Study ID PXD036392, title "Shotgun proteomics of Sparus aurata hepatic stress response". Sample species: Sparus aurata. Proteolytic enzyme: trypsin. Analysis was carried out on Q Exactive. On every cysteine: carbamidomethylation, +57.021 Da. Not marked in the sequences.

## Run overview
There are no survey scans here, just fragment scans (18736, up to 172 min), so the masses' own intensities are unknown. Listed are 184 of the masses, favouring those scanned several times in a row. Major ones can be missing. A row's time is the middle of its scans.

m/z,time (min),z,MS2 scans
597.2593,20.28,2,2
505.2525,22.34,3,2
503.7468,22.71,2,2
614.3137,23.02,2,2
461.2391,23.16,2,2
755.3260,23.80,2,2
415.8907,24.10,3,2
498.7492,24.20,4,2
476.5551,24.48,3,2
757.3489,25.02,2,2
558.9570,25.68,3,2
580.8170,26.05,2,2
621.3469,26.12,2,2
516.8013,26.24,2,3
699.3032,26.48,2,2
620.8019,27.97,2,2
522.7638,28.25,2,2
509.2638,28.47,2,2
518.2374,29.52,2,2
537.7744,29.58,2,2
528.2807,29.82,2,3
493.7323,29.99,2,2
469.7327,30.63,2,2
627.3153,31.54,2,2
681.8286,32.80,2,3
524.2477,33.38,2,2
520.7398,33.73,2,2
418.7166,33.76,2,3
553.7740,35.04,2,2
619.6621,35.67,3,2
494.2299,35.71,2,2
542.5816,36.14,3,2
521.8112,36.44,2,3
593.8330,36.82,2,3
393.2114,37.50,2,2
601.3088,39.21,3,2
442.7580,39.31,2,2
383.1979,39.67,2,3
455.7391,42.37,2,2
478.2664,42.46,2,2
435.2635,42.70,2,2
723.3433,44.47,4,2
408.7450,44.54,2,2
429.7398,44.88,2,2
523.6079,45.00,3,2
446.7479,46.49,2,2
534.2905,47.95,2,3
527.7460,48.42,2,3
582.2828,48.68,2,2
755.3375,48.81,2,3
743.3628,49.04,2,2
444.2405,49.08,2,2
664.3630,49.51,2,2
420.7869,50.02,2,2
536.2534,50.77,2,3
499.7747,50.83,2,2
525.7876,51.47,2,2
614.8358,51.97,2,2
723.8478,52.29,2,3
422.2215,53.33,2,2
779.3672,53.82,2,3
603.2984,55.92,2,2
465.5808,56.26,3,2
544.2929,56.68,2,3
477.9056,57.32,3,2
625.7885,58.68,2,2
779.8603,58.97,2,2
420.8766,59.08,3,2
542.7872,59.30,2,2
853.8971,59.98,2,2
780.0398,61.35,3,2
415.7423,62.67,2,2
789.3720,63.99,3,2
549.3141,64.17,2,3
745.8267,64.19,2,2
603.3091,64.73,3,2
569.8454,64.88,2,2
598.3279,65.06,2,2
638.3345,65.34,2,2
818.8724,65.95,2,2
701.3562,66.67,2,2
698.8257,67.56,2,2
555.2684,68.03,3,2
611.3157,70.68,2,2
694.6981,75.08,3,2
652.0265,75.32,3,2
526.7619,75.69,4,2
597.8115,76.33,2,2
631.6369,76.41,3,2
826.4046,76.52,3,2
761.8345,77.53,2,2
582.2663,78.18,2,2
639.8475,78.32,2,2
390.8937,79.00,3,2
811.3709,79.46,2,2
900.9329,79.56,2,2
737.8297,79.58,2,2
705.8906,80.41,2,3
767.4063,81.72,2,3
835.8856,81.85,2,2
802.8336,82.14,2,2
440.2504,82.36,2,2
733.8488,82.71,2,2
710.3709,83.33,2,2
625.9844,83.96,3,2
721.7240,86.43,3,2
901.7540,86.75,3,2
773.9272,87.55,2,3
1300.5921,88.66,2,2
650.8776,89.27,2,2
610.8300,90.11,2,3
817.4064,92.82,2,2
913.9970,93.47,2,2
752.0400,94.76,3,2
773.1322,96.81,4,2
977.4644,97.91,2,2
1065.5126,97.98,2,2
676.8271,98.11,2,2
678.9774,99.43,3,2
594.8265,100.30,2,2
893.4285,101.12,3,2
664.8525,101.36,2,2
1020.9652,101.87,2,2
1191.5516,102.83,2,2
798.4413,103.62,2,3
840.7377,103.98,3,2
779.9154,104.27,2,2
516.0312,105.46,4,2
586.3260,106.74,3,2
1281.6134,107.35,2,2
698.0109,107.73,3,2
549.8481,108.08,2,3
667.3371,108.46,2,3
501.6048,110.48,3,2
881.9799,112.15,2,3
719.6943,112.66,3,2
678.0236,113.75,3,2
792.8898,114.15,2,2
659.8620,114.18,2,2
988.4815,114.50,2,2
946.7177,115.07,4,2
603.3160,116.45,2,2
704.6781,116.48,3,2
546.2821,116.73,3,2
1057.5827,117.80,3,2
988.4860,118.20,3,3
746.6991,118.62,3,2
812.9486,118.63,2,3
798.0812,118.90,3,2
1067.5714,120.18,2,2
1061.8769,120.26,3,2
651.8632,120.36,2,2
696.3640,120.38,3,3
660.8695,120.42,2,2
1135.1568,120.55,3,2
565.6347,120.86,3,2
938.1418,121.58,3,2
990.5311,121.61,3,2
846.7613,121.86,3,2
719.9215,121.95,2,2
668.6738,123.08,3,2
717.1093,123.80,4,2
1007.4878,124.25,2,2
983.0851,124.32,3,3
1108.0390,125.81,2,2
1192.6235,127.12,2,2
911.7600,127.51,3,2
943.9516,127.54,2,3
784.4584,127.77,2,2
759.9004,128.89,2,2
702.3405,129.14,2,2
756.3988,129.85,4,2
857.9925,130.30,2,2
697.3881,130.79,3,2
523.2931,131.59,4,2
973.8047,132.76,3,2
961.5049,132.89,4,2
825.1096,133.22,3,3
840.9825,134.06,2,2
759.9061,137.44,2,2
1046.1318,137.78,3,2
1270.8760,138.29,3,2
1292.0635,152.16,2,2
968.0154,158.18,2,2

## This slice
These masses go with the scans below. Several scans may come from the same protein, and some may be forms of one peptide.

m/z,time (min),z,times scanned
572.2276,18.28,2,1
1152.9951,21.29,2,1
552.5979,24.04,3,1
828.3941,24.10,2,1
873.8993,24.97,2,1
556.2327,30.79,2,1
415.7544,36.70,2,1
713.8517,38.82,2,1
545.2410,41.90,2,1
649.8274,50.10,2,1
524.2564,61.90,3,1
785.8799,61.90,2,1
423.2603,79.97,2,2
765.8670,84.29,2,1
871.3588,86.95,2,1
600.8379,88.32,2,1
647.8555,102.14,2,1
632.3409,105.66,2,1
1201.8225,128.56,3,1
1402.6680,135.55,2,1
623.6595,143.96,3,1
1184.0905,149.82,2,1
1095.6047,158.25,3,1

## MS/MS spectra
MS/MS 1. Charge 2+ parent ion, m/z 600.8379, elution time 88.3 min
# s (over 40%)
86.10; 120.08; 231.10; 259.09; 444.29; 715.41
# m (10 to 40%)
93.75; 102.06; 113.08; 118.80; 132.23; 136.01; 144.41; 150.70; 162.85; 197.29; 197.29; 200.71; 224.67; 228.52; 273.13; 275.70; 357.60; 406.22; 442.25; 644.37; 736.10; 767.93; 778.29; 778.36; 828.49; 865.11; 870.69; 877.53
Fragment ions: 86.10 [immonium L/I]; 102.06 [a1]; 231.10 [a2]; 259.09 [b2]; 444.29 [y4]; 644.37 [y6]; 715.41 [y7]; 828.49 [y8]
Candidate sequences:
1) EELLAAEGVLR selected as M+1 - almost certain, 99%
Protein: Glycine N-acyltransferase-like protein (LOC115596305, A0A671YNK0)

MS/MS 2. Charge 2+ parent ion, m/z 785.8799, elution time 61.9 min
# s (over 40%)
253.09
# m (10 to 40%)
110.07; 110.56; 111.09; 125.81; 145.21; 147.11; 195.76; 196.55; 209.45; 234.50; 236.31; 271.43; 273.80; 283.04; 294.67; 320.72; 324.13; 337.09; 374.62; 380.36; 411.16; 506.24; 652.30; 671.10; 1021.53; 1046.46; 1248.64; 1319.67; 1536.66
Fragment ions: 110.07 [immonium H]; 147.11 [y1]; 253.09 [b2]; 324.13 [b3]; 411.16 [b4]; 506.24 [b5-18]; 652.30 [b6]
Candidate sequences:
1) DHASIQMNIAEVDK - highly likely, 90%
Protein: 40S ribosomal protein S21 (RPS21, A0A671U2A1)

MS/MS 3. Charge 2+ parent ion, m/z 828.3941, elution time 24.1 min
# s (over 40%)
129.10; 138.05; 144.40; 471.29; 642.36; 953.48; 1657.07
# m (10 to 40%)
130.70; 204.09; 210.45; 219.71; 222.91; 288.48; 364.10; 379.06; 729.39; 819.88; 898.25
Fragment ions: 129.10 [a2]; 642.36 [y7]; 729.39 [y8]; 819.88 [precursor-17(2+)]; 953.48 [y10]
Candidate sequences:
1) VGSMDNVSHSPGGGNIK - about even, 60%
Protein: Microtubule-associated protein (A0A671YIS6), if the peptide is right

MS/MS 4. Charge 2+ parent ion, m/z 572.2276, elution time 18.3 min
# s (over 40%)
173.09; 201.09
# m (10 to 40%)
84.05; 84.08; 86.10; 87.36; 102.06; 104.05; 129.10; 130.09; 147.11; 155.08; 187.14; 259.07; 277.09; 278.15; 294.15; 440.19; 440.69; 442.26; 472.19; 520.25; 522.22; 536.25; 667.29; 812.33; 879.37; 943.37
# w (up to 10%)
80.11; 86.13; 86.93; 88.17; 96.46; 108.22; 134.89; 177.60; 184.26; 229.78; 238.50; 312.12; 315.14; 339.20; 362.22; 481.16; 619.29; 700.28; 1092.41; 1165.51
Fragment ions: 84.05 [immonium E-18]; 84.08 [immonium K-17]; 102.06 [immonium E]; 104.05 [immonium M]; 129.10 [y1-18]; 130.09 [y1-17]; 147.11 [y1]; 173.09 [a2]; 201.09 [b2]; 259.07 [int. EM[+15.9949]-18]; 277.09 [int. EM[+15.9949]]; 294.15 [y2]; 440.19 [y7-64(2+)]; 440.69 [y7-64(2+) M+1]; 472.19 [y7(2+)]; 536.25 [y4]; 619.29 [y5-64]; 812.33 [y6]; 879.37 [y7-64]; 943.37 [y7]
Candidate sequences:
1) AEMEM[+15.9949]NQM[+15.9949]K - more likely than not, 65%
2) AEM[+15.9949]EM[+15.9949]NQMK - less likely, 20%
3) AEM[+15.9949]EMNQM[+15.9949]K - less likely, 15%
Protein: Carboxypeptidase A4 (CPA2, A0A671TW43)

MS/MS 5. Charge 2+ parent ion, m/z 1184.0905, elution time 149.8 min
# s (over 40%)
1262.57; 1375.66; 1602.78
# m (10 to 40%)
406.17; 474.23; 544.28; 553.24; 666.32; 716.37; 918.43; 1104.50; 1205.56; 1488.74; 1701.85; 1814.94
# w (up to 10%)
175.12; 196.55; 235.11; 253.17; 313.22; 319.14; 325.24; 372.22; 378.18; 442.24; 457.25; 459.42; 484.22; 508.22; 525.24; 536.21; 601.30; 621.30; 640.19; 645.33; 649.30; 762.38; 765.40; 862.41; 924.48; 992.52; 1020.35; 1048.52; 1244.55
Fragment ions: 175.12 [y1]; 235.11 [b2]; 319.14 [int. GNF]; 378.18 [a4]; 406.17 [b4]; 457.25 [y5]; 525.24 [a5]; 536.21 [b5-17]; 544.28 [y6]; 553.24 [b5]; 645.33 [y7]; 649.30 [b6-17]; 666.32 [b6]; 716.37 [y8]; 765.40 [b7]; 862.41 [b8-17]; 918.43 [y10]; 992.52 [b9]; 1104.50 [y11]; 1205.56 [y12]; 1262.57 [y13]; 1375.66 [y14]; 1488.74 [y15]; 1602.78 [y16]; 1701.85 [y17]; 1814.94 [y18]
Candidate sequences:
1) FSGNFLVNLLGTWSDATSGGPAR - almost certain, 99%
Protein: a variant or close relative of Protein transport protein SEC61 subunit alpha (SEC61A1, A0A671W4K6)

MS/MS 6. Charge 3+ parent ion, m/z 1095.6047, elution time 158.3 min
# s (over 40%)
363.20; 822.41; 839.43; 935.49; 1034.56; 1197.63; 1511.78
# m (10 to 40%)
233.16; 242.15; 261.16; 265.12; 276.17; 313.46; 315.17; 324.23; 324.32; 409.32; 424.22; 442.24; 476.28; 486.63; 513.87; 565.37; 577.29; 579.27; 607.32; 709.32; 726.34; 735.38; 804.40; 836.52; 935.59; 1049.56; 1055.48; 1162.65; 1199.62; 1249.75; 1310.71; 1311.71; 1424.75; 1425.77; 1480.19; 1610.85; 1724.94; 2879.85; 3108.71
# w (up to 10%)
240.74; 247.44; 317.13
Fragment ions: 233.16 [a2]; 242.15 [int. LQ]; 261.16 [b2]; 265.12 [int. YT]; 276.17 [y2]; 315.17 [int. SNI]; 324.23 [int. IPI]; 363.20 [y3]; 424.22 [b3]; 476.28 [y4]; 565.37 [int. PIILQ]; 607.32 [y5]; 709.32 [b6-17]; 726.34 [b6]; 735.38 [y6]; 804.40 [y7-18]; 822.41 [y7]; 839.43 [b7]; 935.49 [y8]; 1034.56 [y9]; 1049.56 [b9]; 1162.65 [b10]; 1197.63 [y10]; 1310.71 [y11]; 1311.71 [y11 M+1]; 1424.75 [y12]; 1425.77 [y12 M+1]; 1511.78 [y13]; 1610.85 [y14]
Candidate sequences:
1) LFYTSNIPIILQSALVSNLYVISQMLSTR - almost certain, 99%
Protein: Protein transport protein SEC61 subunit alpha (SEC61A1, A0A671W4K6)

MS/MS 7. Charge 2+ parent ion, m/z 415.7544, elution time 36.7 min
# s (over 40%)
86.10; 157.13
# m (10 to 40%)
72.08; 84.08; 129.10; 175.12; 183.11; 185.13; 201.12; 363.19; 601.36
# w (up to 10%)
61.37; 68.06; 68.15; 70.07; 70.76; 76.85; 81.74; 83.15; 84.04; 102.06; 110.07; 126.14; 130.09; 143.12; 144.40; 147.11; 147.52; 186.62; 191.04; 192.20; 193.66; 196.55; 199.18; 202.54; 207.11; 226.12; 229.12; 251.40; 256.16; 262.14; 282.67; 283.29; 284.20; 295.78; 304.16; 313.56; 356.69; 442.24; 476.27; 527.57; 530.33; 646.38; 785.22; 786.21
Fragment ions: 72.08 [immonium V]; 84.08 [immonium K-17]; 86.10 [immonium L/I]; 129.10 [y1-18]; 130.09 [y1-17]; 147.11 [y1]; 157.13 [a2]; 185.13 [b2]; 256.16 [b3]; 262.14 [y2]; 284.20 [int. LAV]; 363.19 [y3]; 476.27 [y4]; 646.38 [y6]
Candidate sequences:
1) ALAVITDK - almost certain, 98%
Protein: Dehydrogenase/reductase 9 (DHRS9, A0A671UUN0)

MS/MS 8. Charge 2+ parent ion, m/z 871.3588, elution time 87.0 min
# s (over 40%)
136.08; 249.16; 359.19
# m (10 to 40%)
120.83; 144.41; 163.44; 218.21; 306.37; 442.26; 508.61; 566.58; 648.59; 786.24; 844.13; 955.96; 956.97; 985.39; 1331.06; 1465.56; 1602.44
Fragment ions: 136.08 [immonium Y]; 249.16 [a2]; 359.19 [y3]; 985.39 [y8]; 1465.56 [y12]
Candidate sequences:
1) IYSDMFDSCTYPDK - about even, 60%
Protein: Si:ch211-93g23.2 (LOC115576828, A0A671Y8Z8), if the peptide is right

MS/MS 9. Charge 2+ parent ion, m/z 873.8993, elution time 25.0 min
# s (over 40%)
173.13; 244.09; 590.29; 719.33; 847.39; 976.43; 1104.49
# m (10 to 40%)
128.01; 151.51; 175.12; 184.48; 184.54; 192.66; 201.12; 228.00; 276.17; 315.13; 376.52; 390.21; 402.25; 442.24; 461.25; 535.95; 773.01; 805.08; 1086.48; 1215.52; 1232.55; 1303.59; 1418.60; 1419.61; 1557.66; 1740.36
Fragment ions: 173.13 [a2]; 175.12 [y1]; 201.12 [b2]; 244.09 [int. QD]; 276.17 [y2]; 315.13 [int. QDA]; 390.21 [y3]; 461.25 [y4]; 590.29 [y5]; 719.33 [y6]; 847.39 [y7]; 976.43 [y8]; 1086.48 [y9-18]; 1104.49 [y9]; 1215.52 [y10-17]; 1232.55 [y10]; 1303.59 [y11]; 1418.60 [y12]; 1419.61 [y12 M+1]
Candidate sequences:
1) SLQDAQQEQEEANTR - almost certain, 99%
Protein: Cingulin (cgn, A0A671X587)

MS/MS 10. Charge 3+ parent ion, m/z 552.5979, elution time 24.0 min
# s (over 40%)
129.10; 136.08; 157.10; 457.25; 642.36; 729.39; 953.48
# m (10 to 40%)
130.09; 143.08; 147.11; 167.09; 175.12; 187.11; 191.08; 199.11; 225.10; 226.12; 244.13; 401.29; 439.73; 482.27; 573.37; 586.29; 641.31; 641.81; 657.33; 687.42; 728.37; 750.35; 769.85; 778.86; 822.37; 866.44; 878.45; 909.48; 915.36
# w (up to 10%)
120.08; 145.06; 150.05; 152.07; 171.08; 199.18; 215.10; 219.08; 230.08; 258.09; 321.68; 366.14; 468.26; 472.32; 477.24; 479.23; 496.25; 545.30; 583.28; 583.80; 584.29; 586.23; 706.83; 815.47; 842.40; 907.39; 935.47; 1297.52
Fragment ions: 129.10 [a2]; 130.09 [y1-17]; 145.06 [int. GS]; 147.11 [y1]; 157.10 [b2]; 187.11 [int. VS]; 191.08 [int. SM-28]; 219.08 [int. SM]; 225.10 [int. SH]; 226.12 [b3-18]; 230.08 [int. DN]; 244.13 [b3]; 321.68 [y7(2+)]; 477.24 [y10(2+)]; 496.25 [int. PGGGNI]; 545.30 [y6]; 583.80 [y12(2+)]; 586.23 [b6-18]; 641.31 [y13(2+)]; 641.81 [y13(2+) M+1]; 642.36 [y7]; 706.83 [y14(2+)]; 729.39 [y8]; 750.35 [y15(2+)]; 769.85 [y16-18(2+)]; 778.86 [y16(2+)]; 866.44 [y9]; 935.47 [y10-18]; 953.48 [y10]
Candidate sequences:
1) VGSMDNVSHSPGGGNIK - almost certain, 99%
Protein: Microtubule-associated protein (A0A671YIS6)

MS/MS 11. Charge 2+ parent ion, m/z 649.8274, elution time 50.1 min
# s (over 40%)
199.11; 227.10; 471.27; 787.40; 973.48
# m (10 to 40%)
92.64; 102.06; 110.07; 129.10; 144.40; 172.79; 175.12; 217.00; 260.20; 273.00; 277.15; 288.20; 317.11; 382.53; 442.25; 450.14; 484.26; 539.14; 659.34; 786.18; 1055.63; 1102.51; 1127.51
Fragment ions: 102.06 [immonium E]; 175.12 [y1]; 471.27 [y5]; 659.34 [y7]; 787.40 [y9]; 973.48 [y10]; 1102.51 [y11]
Candidate sequences:
1) VPEWGASTPGAAR - almost certain, 99%
Protein: Si:dkey-243k1.3 (A0A671TK57)

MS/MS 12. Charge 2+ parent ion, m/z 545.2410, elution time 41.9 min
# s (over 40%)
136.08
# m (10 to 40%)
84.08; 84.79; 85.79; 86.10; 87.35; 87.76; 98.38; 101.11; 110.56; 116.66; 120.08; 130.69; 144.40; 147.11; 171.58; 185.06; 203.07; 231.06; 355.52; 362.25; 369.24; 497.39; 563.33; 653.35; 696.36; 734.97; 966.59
Fragment ions: 84.08 [immonium K-17]; 136.08 [immonium Y]; 147.11 [y1]; 203.07 [a2]; 231.06 [b2]; 696.36 [y6]
Candidate sequences:
1) DDYGTEYVK - more likely than not, 65%
Protein: Dehydrogenase/reductase 9 (DHRS9, A0A671UUN0), if the peptide is right

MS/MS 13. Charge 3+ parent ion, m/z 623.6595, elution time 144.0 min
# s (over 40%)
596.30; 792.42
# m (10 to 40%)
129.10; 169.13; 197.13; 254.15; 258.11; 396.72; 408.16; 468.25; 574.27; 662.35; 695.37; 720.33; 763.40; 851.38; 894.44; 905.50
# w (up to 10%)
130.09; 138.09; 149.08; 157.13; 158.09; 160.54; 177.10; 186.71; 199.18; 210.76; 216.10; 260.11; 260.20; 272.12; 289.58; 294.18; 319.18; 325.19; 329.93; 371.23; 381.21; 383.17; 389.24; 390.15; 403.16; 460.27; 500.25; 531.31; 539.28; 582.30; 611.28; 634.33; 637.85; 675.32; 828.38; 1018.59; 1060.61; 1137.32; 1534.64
Fragment ions: 129.10 [y1-18]; 130.09 [y1-17]; 157.13 [a2]; 169.13 [int. PV-28]; 197.13 [int. PV]; 216.10 [int. GAS]; 254.15 [int. PVG]; 258.11 [int. QE]; 260.11 [int. MQ]; 294.18 [y2]; 325.19 [int. PVGA]; 381.21 [y3]; 390.15 [int. EFM-18]; 396.72 [y8(2+)]; 408.16 [int. EFM]; 468.25 [y4]; 539.28 [y5]; 596.30 [y6]; 695.37 [y7]; 720.33 [b6]; 792.42 [y8]; 851.38 [b7]; 905.50 [y9]; 1018.59 [y10]
Candidate sequences:
1) LAMQEFMILPVGASSFK - almost certain, 99%
Protein: phosphopyruvate hydratase (ENO1, A0A671TRG5)
Looks chimeric with: NATNVEQAFMTMAAEIK/3 at m/z 623.63, with 260.20 [y2]; 389.24 [y3]; 460.27 [y4]; 500.25 [b5]; 531.31 [y5]; 662.35 [y6]; 763.40 [y7]; 828.38 [b8]; 894.44 [y8]

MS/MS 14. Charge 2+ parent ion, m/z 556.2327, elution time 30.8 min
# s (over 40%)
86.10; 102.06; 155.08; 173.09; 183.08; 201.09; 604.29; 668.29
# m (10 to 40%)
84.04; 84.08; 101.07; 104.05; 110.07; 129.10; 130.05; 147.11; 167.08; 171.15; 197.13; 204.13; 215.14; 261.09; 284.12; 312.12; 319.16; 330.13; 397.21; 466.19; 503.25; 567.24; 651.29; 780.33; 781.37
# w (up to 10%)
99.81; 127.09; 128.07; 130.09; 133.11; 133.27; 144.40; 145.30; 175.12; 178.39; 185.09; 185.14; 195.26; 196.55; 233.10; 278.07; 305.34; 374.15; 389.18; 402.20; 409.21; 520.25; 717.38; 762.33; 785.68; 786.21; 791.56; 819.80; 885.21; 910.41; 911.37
Fragment ions: 84.04 [immonium E-18]; 84.08 [immonium K-17]; 101.07 [immonium Q]; 102.06 [immonium E]; 104.05 [immonium M]; 129.10 [y1-18]; 130.09 [y1-17]; 147.11 [y1]; 173.09 [a2]; 183.08 [b2-18]; 201.09 [b2]; 374.15 [int. MNQ]; 389.18 [y3-17]; 520.25 [y4]; 651.29 [y5]; 762.33 [y6-18]; 780.33 [y6]; 911.37 [y7]
Candidate sequences:
1) AEMEMNQMK - almost certain, 99%
Protein: Carboxypeptidase A4 (CPA2, A0A671TW43)
Looks chimeric with: EAEITTM[+15.9949]DGK/2 at m/z 555.75, with 204.13 [y2]; 319.16 [y3]; 330.13 [b3]; 466.19 [y4]; 567.24 [y5]; 668.29 [y6]; 781.37 [y7]; 910.41 [y8]

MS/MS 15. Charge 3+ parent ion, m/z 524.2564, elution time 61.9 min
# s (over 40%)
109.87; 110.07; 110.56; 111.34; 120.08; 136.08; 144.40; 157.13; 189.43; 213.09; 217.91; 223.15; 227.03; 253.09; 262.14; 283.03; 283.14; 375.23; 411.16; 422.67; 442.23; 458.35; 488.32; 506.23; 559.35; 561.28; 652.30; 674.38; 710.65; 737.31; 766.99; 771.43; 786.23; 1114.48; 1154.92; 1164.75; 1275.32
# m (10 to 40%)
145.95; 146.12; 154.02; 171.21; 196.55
The same neutral mass as scan 2, in a different charge state and at about the same time. Recurring here: scan 2's b2, b4 and b6.
Fragment ions: 110.07 [immonium H]; 253.09 [b2]; 262.14 [y2]; 411.16 [b4]; 506.23 [b5-18]; 561.28 [y5]; 652.30 [b6]
Candidate sequences:
1) DHASIQMNIAEVDK - highly likely, 90%
Protein: 40S ribosomal protein S21 (RPS21, A0A671U2A1)

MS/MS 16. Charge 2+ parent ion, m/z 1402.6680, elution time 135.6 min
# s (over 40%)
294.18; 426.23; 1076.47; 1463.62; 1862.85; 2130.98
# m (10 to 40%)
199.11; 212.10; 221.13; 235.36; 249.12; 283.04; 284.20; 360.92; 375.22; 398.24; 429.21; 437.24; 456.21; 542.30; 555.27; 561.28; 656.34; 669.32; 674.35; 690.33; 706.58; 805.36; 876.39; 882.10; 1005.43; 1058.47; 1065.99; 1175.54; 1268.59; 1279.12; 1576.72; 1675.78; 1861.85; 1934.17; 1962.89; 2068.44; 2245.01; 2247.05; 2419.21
Fragment ions: 199.11 [int. PT]; 212.10 [int. NP]; 221.13 [a2]; 249.12 [b2]; 375.22 [y3]; 426.23 [int. PTIN]; 429.21 [b4-18]; 456.21 [int. PATGE]; 542.30 [b5-18]; 555.27 [int. PATGEV]; 561.28 [y5]; 656.34 [b6-18]; 674.35 [b6]; 690.33 [y6]; 805.36 [y7]; 876.39 [y8]; 1005.43 [y9]; 1058.47 [y10-18]; 1065.99 [y20(2+)]; 1076.47 [y10]; 1175.54 [y11]; 1463.62 [y13]; 1576.72 [y14]; 1675.78 [y15]; 1861.85 [y17]; 1862.85 [y17 M+1]; 1962.89 [y18]; 2130.98 [y20]; 2245.01 [y21]
Candidate sequences:
1) TFPTINPATGEVICQVAEADEADVEK - almost certain, 99%
Protein: aldehyde dehydrogenase (NAD(+)) (ALDH2, A0A671XID6)

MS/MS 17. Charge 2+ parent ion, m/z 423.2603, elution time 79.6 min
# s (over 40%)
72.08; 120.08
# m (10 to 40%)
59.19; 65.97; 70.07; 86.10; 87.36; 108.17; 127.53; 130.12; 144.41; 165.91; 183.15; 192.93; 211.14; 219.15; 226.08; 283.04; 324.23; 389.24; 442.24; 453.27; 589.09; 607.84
Fragment ions: 70.07 [immonium P]; 86.10 [immonium L/I]; 120.08 [immonium F]; 183.15 [a2]; 211.14 [b2]; 324.23 [b3]
Candidate sequences:
1) LPIIDFK - less likely, 20%
2) LPLLDFK - less likely, 20%
Protein: Zgc:112285 (zgc:112285, A0A671XEX9), if the peptide is right

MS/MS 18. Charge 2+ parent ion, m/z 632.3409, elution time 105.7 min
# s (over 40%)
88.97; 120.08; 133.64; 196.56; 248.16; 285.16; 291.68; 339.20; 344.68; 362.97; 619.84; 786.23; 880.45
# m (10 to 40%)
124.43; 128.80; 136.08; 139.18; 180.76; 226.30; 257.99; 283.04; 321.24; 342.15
Fragment ions: 120.08 [immonium F]; 248.16 [y2]; 285.16 [b3]; 880.45 [y7]
Candidate sequences:
1) VNAVFGWEITK - highly likely, 90%
Protein: Peroxisomal multifunctional enzyme type 2 (HSD17B4, A0A671UV56)

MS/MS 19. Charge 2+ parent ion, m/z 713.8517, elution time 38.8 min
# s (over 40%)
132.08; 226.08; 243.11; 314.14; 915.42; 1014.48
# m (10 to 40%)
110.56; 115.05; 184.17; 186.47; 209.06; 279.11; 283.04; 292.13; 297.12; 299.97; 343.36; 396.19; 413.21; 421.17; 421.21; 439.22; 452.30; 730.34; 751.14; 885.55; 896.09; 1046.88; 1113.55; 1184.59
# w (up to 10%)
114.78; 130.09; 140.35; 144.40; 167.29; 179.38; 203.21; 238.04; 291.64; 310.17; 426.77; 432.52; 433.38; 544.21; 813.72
Fragment ions: 130.09 [y1-17]; 226.08 [b2-17]; 243.11 [b2]; 292.13 [int. QY]; 297.12 [b3-17]; 310.17 [y2]; 314.14 [b3]; 396.19 [b4-17]; 413.21 [b4]; 421.17 [int. YQE]; 421.21 [y3-18]; 439.22 [y3]; 730.34 [y5]; 915.42 [y7]; 1014.48 [y8]; 1113.55 [y9]; 1184.59 [y10]
Candidate sequences:
1) NQAVVGQYQEYK - almost certain, 99%
Protein: Hexose-6-phosphate dehydrogenase/glucose 1-dehydrogenase (H6PD, A0A671WC99)

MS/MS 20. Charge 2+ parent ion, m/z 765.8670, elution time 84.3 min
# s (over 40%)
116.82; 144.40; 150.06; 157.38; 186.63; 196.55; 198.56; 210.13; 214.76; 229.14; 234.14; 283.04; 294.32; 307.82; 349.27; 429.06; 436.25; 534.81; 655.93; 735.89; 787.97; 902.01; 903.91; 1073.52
Fragment ions: -
Candidate sequences: unidentified

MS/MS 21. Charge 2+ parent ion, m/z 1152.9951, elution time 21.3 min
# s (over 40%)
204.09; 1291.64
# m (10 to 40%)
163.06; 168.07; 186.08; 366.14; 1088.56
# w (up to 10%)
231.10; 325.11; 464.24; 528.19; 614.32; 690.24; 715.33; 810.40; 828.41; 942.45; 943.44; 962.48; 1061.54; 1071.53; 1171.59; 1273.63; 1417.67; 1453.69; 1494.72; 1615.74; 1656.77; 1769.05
Fragment ions: 168.07 [ox HexNAc-2H2O]; 186.08 [ox HexNAc-H2O]; 204.09 [ox HexNAc]; 231.10 [b2]; 366.14 [ox HexHexNAc]; 528.19 [ox Hex2HexNAc]; 614.32 [y5-17]; 715.33 [b6]; 810.40 [b7-18]; 828.41 [b7]; 942.45 [b8]; 1088.56 [Y0]; 1291.64 [Y1]; 1494.72 [Y2]; 1656.77 [Y3]
Candidate sequences:
1) TEVQQELN[+1216.4229]K - highly likely, 90%
Protein: Hexose-6-phosphate dehydrogenase/glucose 1-dehydrogenase (H6PD, A0A671WC99)

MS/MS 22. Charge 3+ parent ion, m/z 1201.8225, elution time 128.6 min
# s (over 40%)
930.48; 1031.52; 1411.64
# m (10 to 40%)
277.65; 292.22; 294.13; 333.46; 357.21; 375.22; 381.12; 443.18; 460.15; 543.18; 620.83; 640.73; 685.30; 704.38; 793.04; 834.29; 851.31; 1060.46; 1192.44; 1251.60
Fragment ions: 357.21 [y3-18]; 375.22 [y3]; 381.12 [int. CGY]; 443.18 [int. PESE]; 460.15 [int. PCSD]; 685.30 [int. PESEIE]; 704.38 [y6]; 834.29 [b7-17]; 851.31 [b7]; 930.48 [y8]; 1031.52 [y9]; 1251.60 [y11]; 1411.64 [y12]
Candidate sequences:
1) NFDAGWCSMGASSNPCSDTFCGYTPESEIEVK - about even, 60%
Protein: Carboxypeptidase B (CPB1, A0A671XNG6), if the peptide is right

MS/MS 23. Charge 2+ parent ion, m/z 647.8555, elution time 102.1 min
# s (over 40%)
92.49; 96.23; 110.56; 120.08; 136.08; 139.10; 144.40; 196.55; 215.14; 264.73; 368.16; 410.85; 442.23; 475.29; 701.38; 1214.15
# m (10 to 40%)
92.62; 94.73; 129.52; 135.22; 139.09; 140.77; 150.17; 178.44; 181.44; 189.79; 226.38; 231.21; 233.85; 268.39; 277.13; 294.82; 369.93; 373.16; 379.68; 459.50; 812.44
Fragment ions: 120.08 [immonium F]; 136.08 [immonium Y]; 368.16 [b3]; 475.29 [y4]; 701.38 [y6]
Candidate sequences:
1) YGFLLPESQIK - about even, 60%
Protein: Carboxypeptidase B (CPB1, A0A671XNG6), if the peptide is right

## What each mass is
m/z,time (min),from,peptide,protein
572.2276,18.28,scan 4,AEMEM[+15.9949]NQM[+15.9949]K (site uncertain),CPA2
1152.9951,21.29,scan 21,TEVQQELN[+1216.4229]K,H6PD
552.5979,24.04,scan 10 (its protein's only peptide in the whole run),VGSMDNVSHSPGGGNIK,Microtubule-associated protein (A0A671YIS6) (rests on one peptide)
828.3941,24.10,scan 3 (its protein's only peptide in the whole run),VGSMDNVSHSPGGGNIK (uncertain),"Microtubule-associated protein (A0A671YIS6), if the peptide is right (rests on one peptide)"
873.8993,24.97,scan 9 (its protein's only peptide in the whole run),SLQDAQQEQEEANTR,cgn (rests on one peptide)
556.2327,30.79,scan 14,AEMEMNQMK,CPA2
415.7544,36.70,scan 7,ALAVITDK,DHRS9
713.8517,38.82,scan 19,NQAVVGQYQEYK,H6PD
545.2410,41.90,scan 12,DDYGTEYVK (uncertain),"DHRS9, if the peptide is right"
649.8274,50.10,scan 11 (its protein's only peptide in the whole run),VPEWGASTPGAAR,Si:dkey-243k1.3 (A0A671TK57) (rests on one peptide)
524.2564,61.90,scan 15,DHASIQMNIAEVDK,RPS21
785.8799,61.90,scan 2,DHASIQMNIAEVDK,RPS21
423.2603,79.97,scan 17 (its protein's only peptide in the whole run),LPIIDFK (only a guess),"Zgc:112285 (A0A671XEX9), if the peptide is right (rests on one peptide)"
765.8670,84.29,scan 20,unknown,-
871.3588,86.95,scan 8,IYSDMFDSCTYPDK (uncertain),"Si:ch211-93g23.2 (A0A671Y8Z8), if the peptide is right"
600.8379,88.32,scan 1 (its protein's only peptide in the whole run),EELLAAEGVLR selected as M+1,Glycine N-acyltransferase-like protein (A0A671YNK0) (rests on one peptide)
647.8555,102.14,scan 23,YGFLLPESQIK (uncertain),"CPB1, if the peptide is right"
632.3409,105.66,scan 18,VNAVFGWEITK,HSD17B4
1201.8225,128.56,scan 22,NFDAGWCSMGASSNPCSDTFCGYTPESEIEVK (uncertain),"CPB1, if the peptide is right"
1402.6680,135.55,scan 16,TFPTINPATGEVICQVAEADEADVEK,ALDH2
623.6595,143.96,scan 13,LAMQEFMILPVGASSFK,ENO1
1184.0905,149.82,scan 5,FSGNFLVNLLGTWSDATSGGPAR,a variant or close relative of SEC61A1
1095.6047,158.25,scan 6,LFYTSNIPIILQSALVSNLYVISQMLSTR,SEC61A1

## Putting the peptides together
- Scans 5 and 6: 2 peptides of Protein transport protein SEC61 subunit alpha (SEC61A1, A0A671W4K6) or of its close relatives.
- Scans 19 and 21: 2 peptides of Hexose-6-phosphate dehydrogenase/glucose 1-dehydrogenase (H6PD, A0A671WC99). These scans cover residues 311-331 of its 786 residues.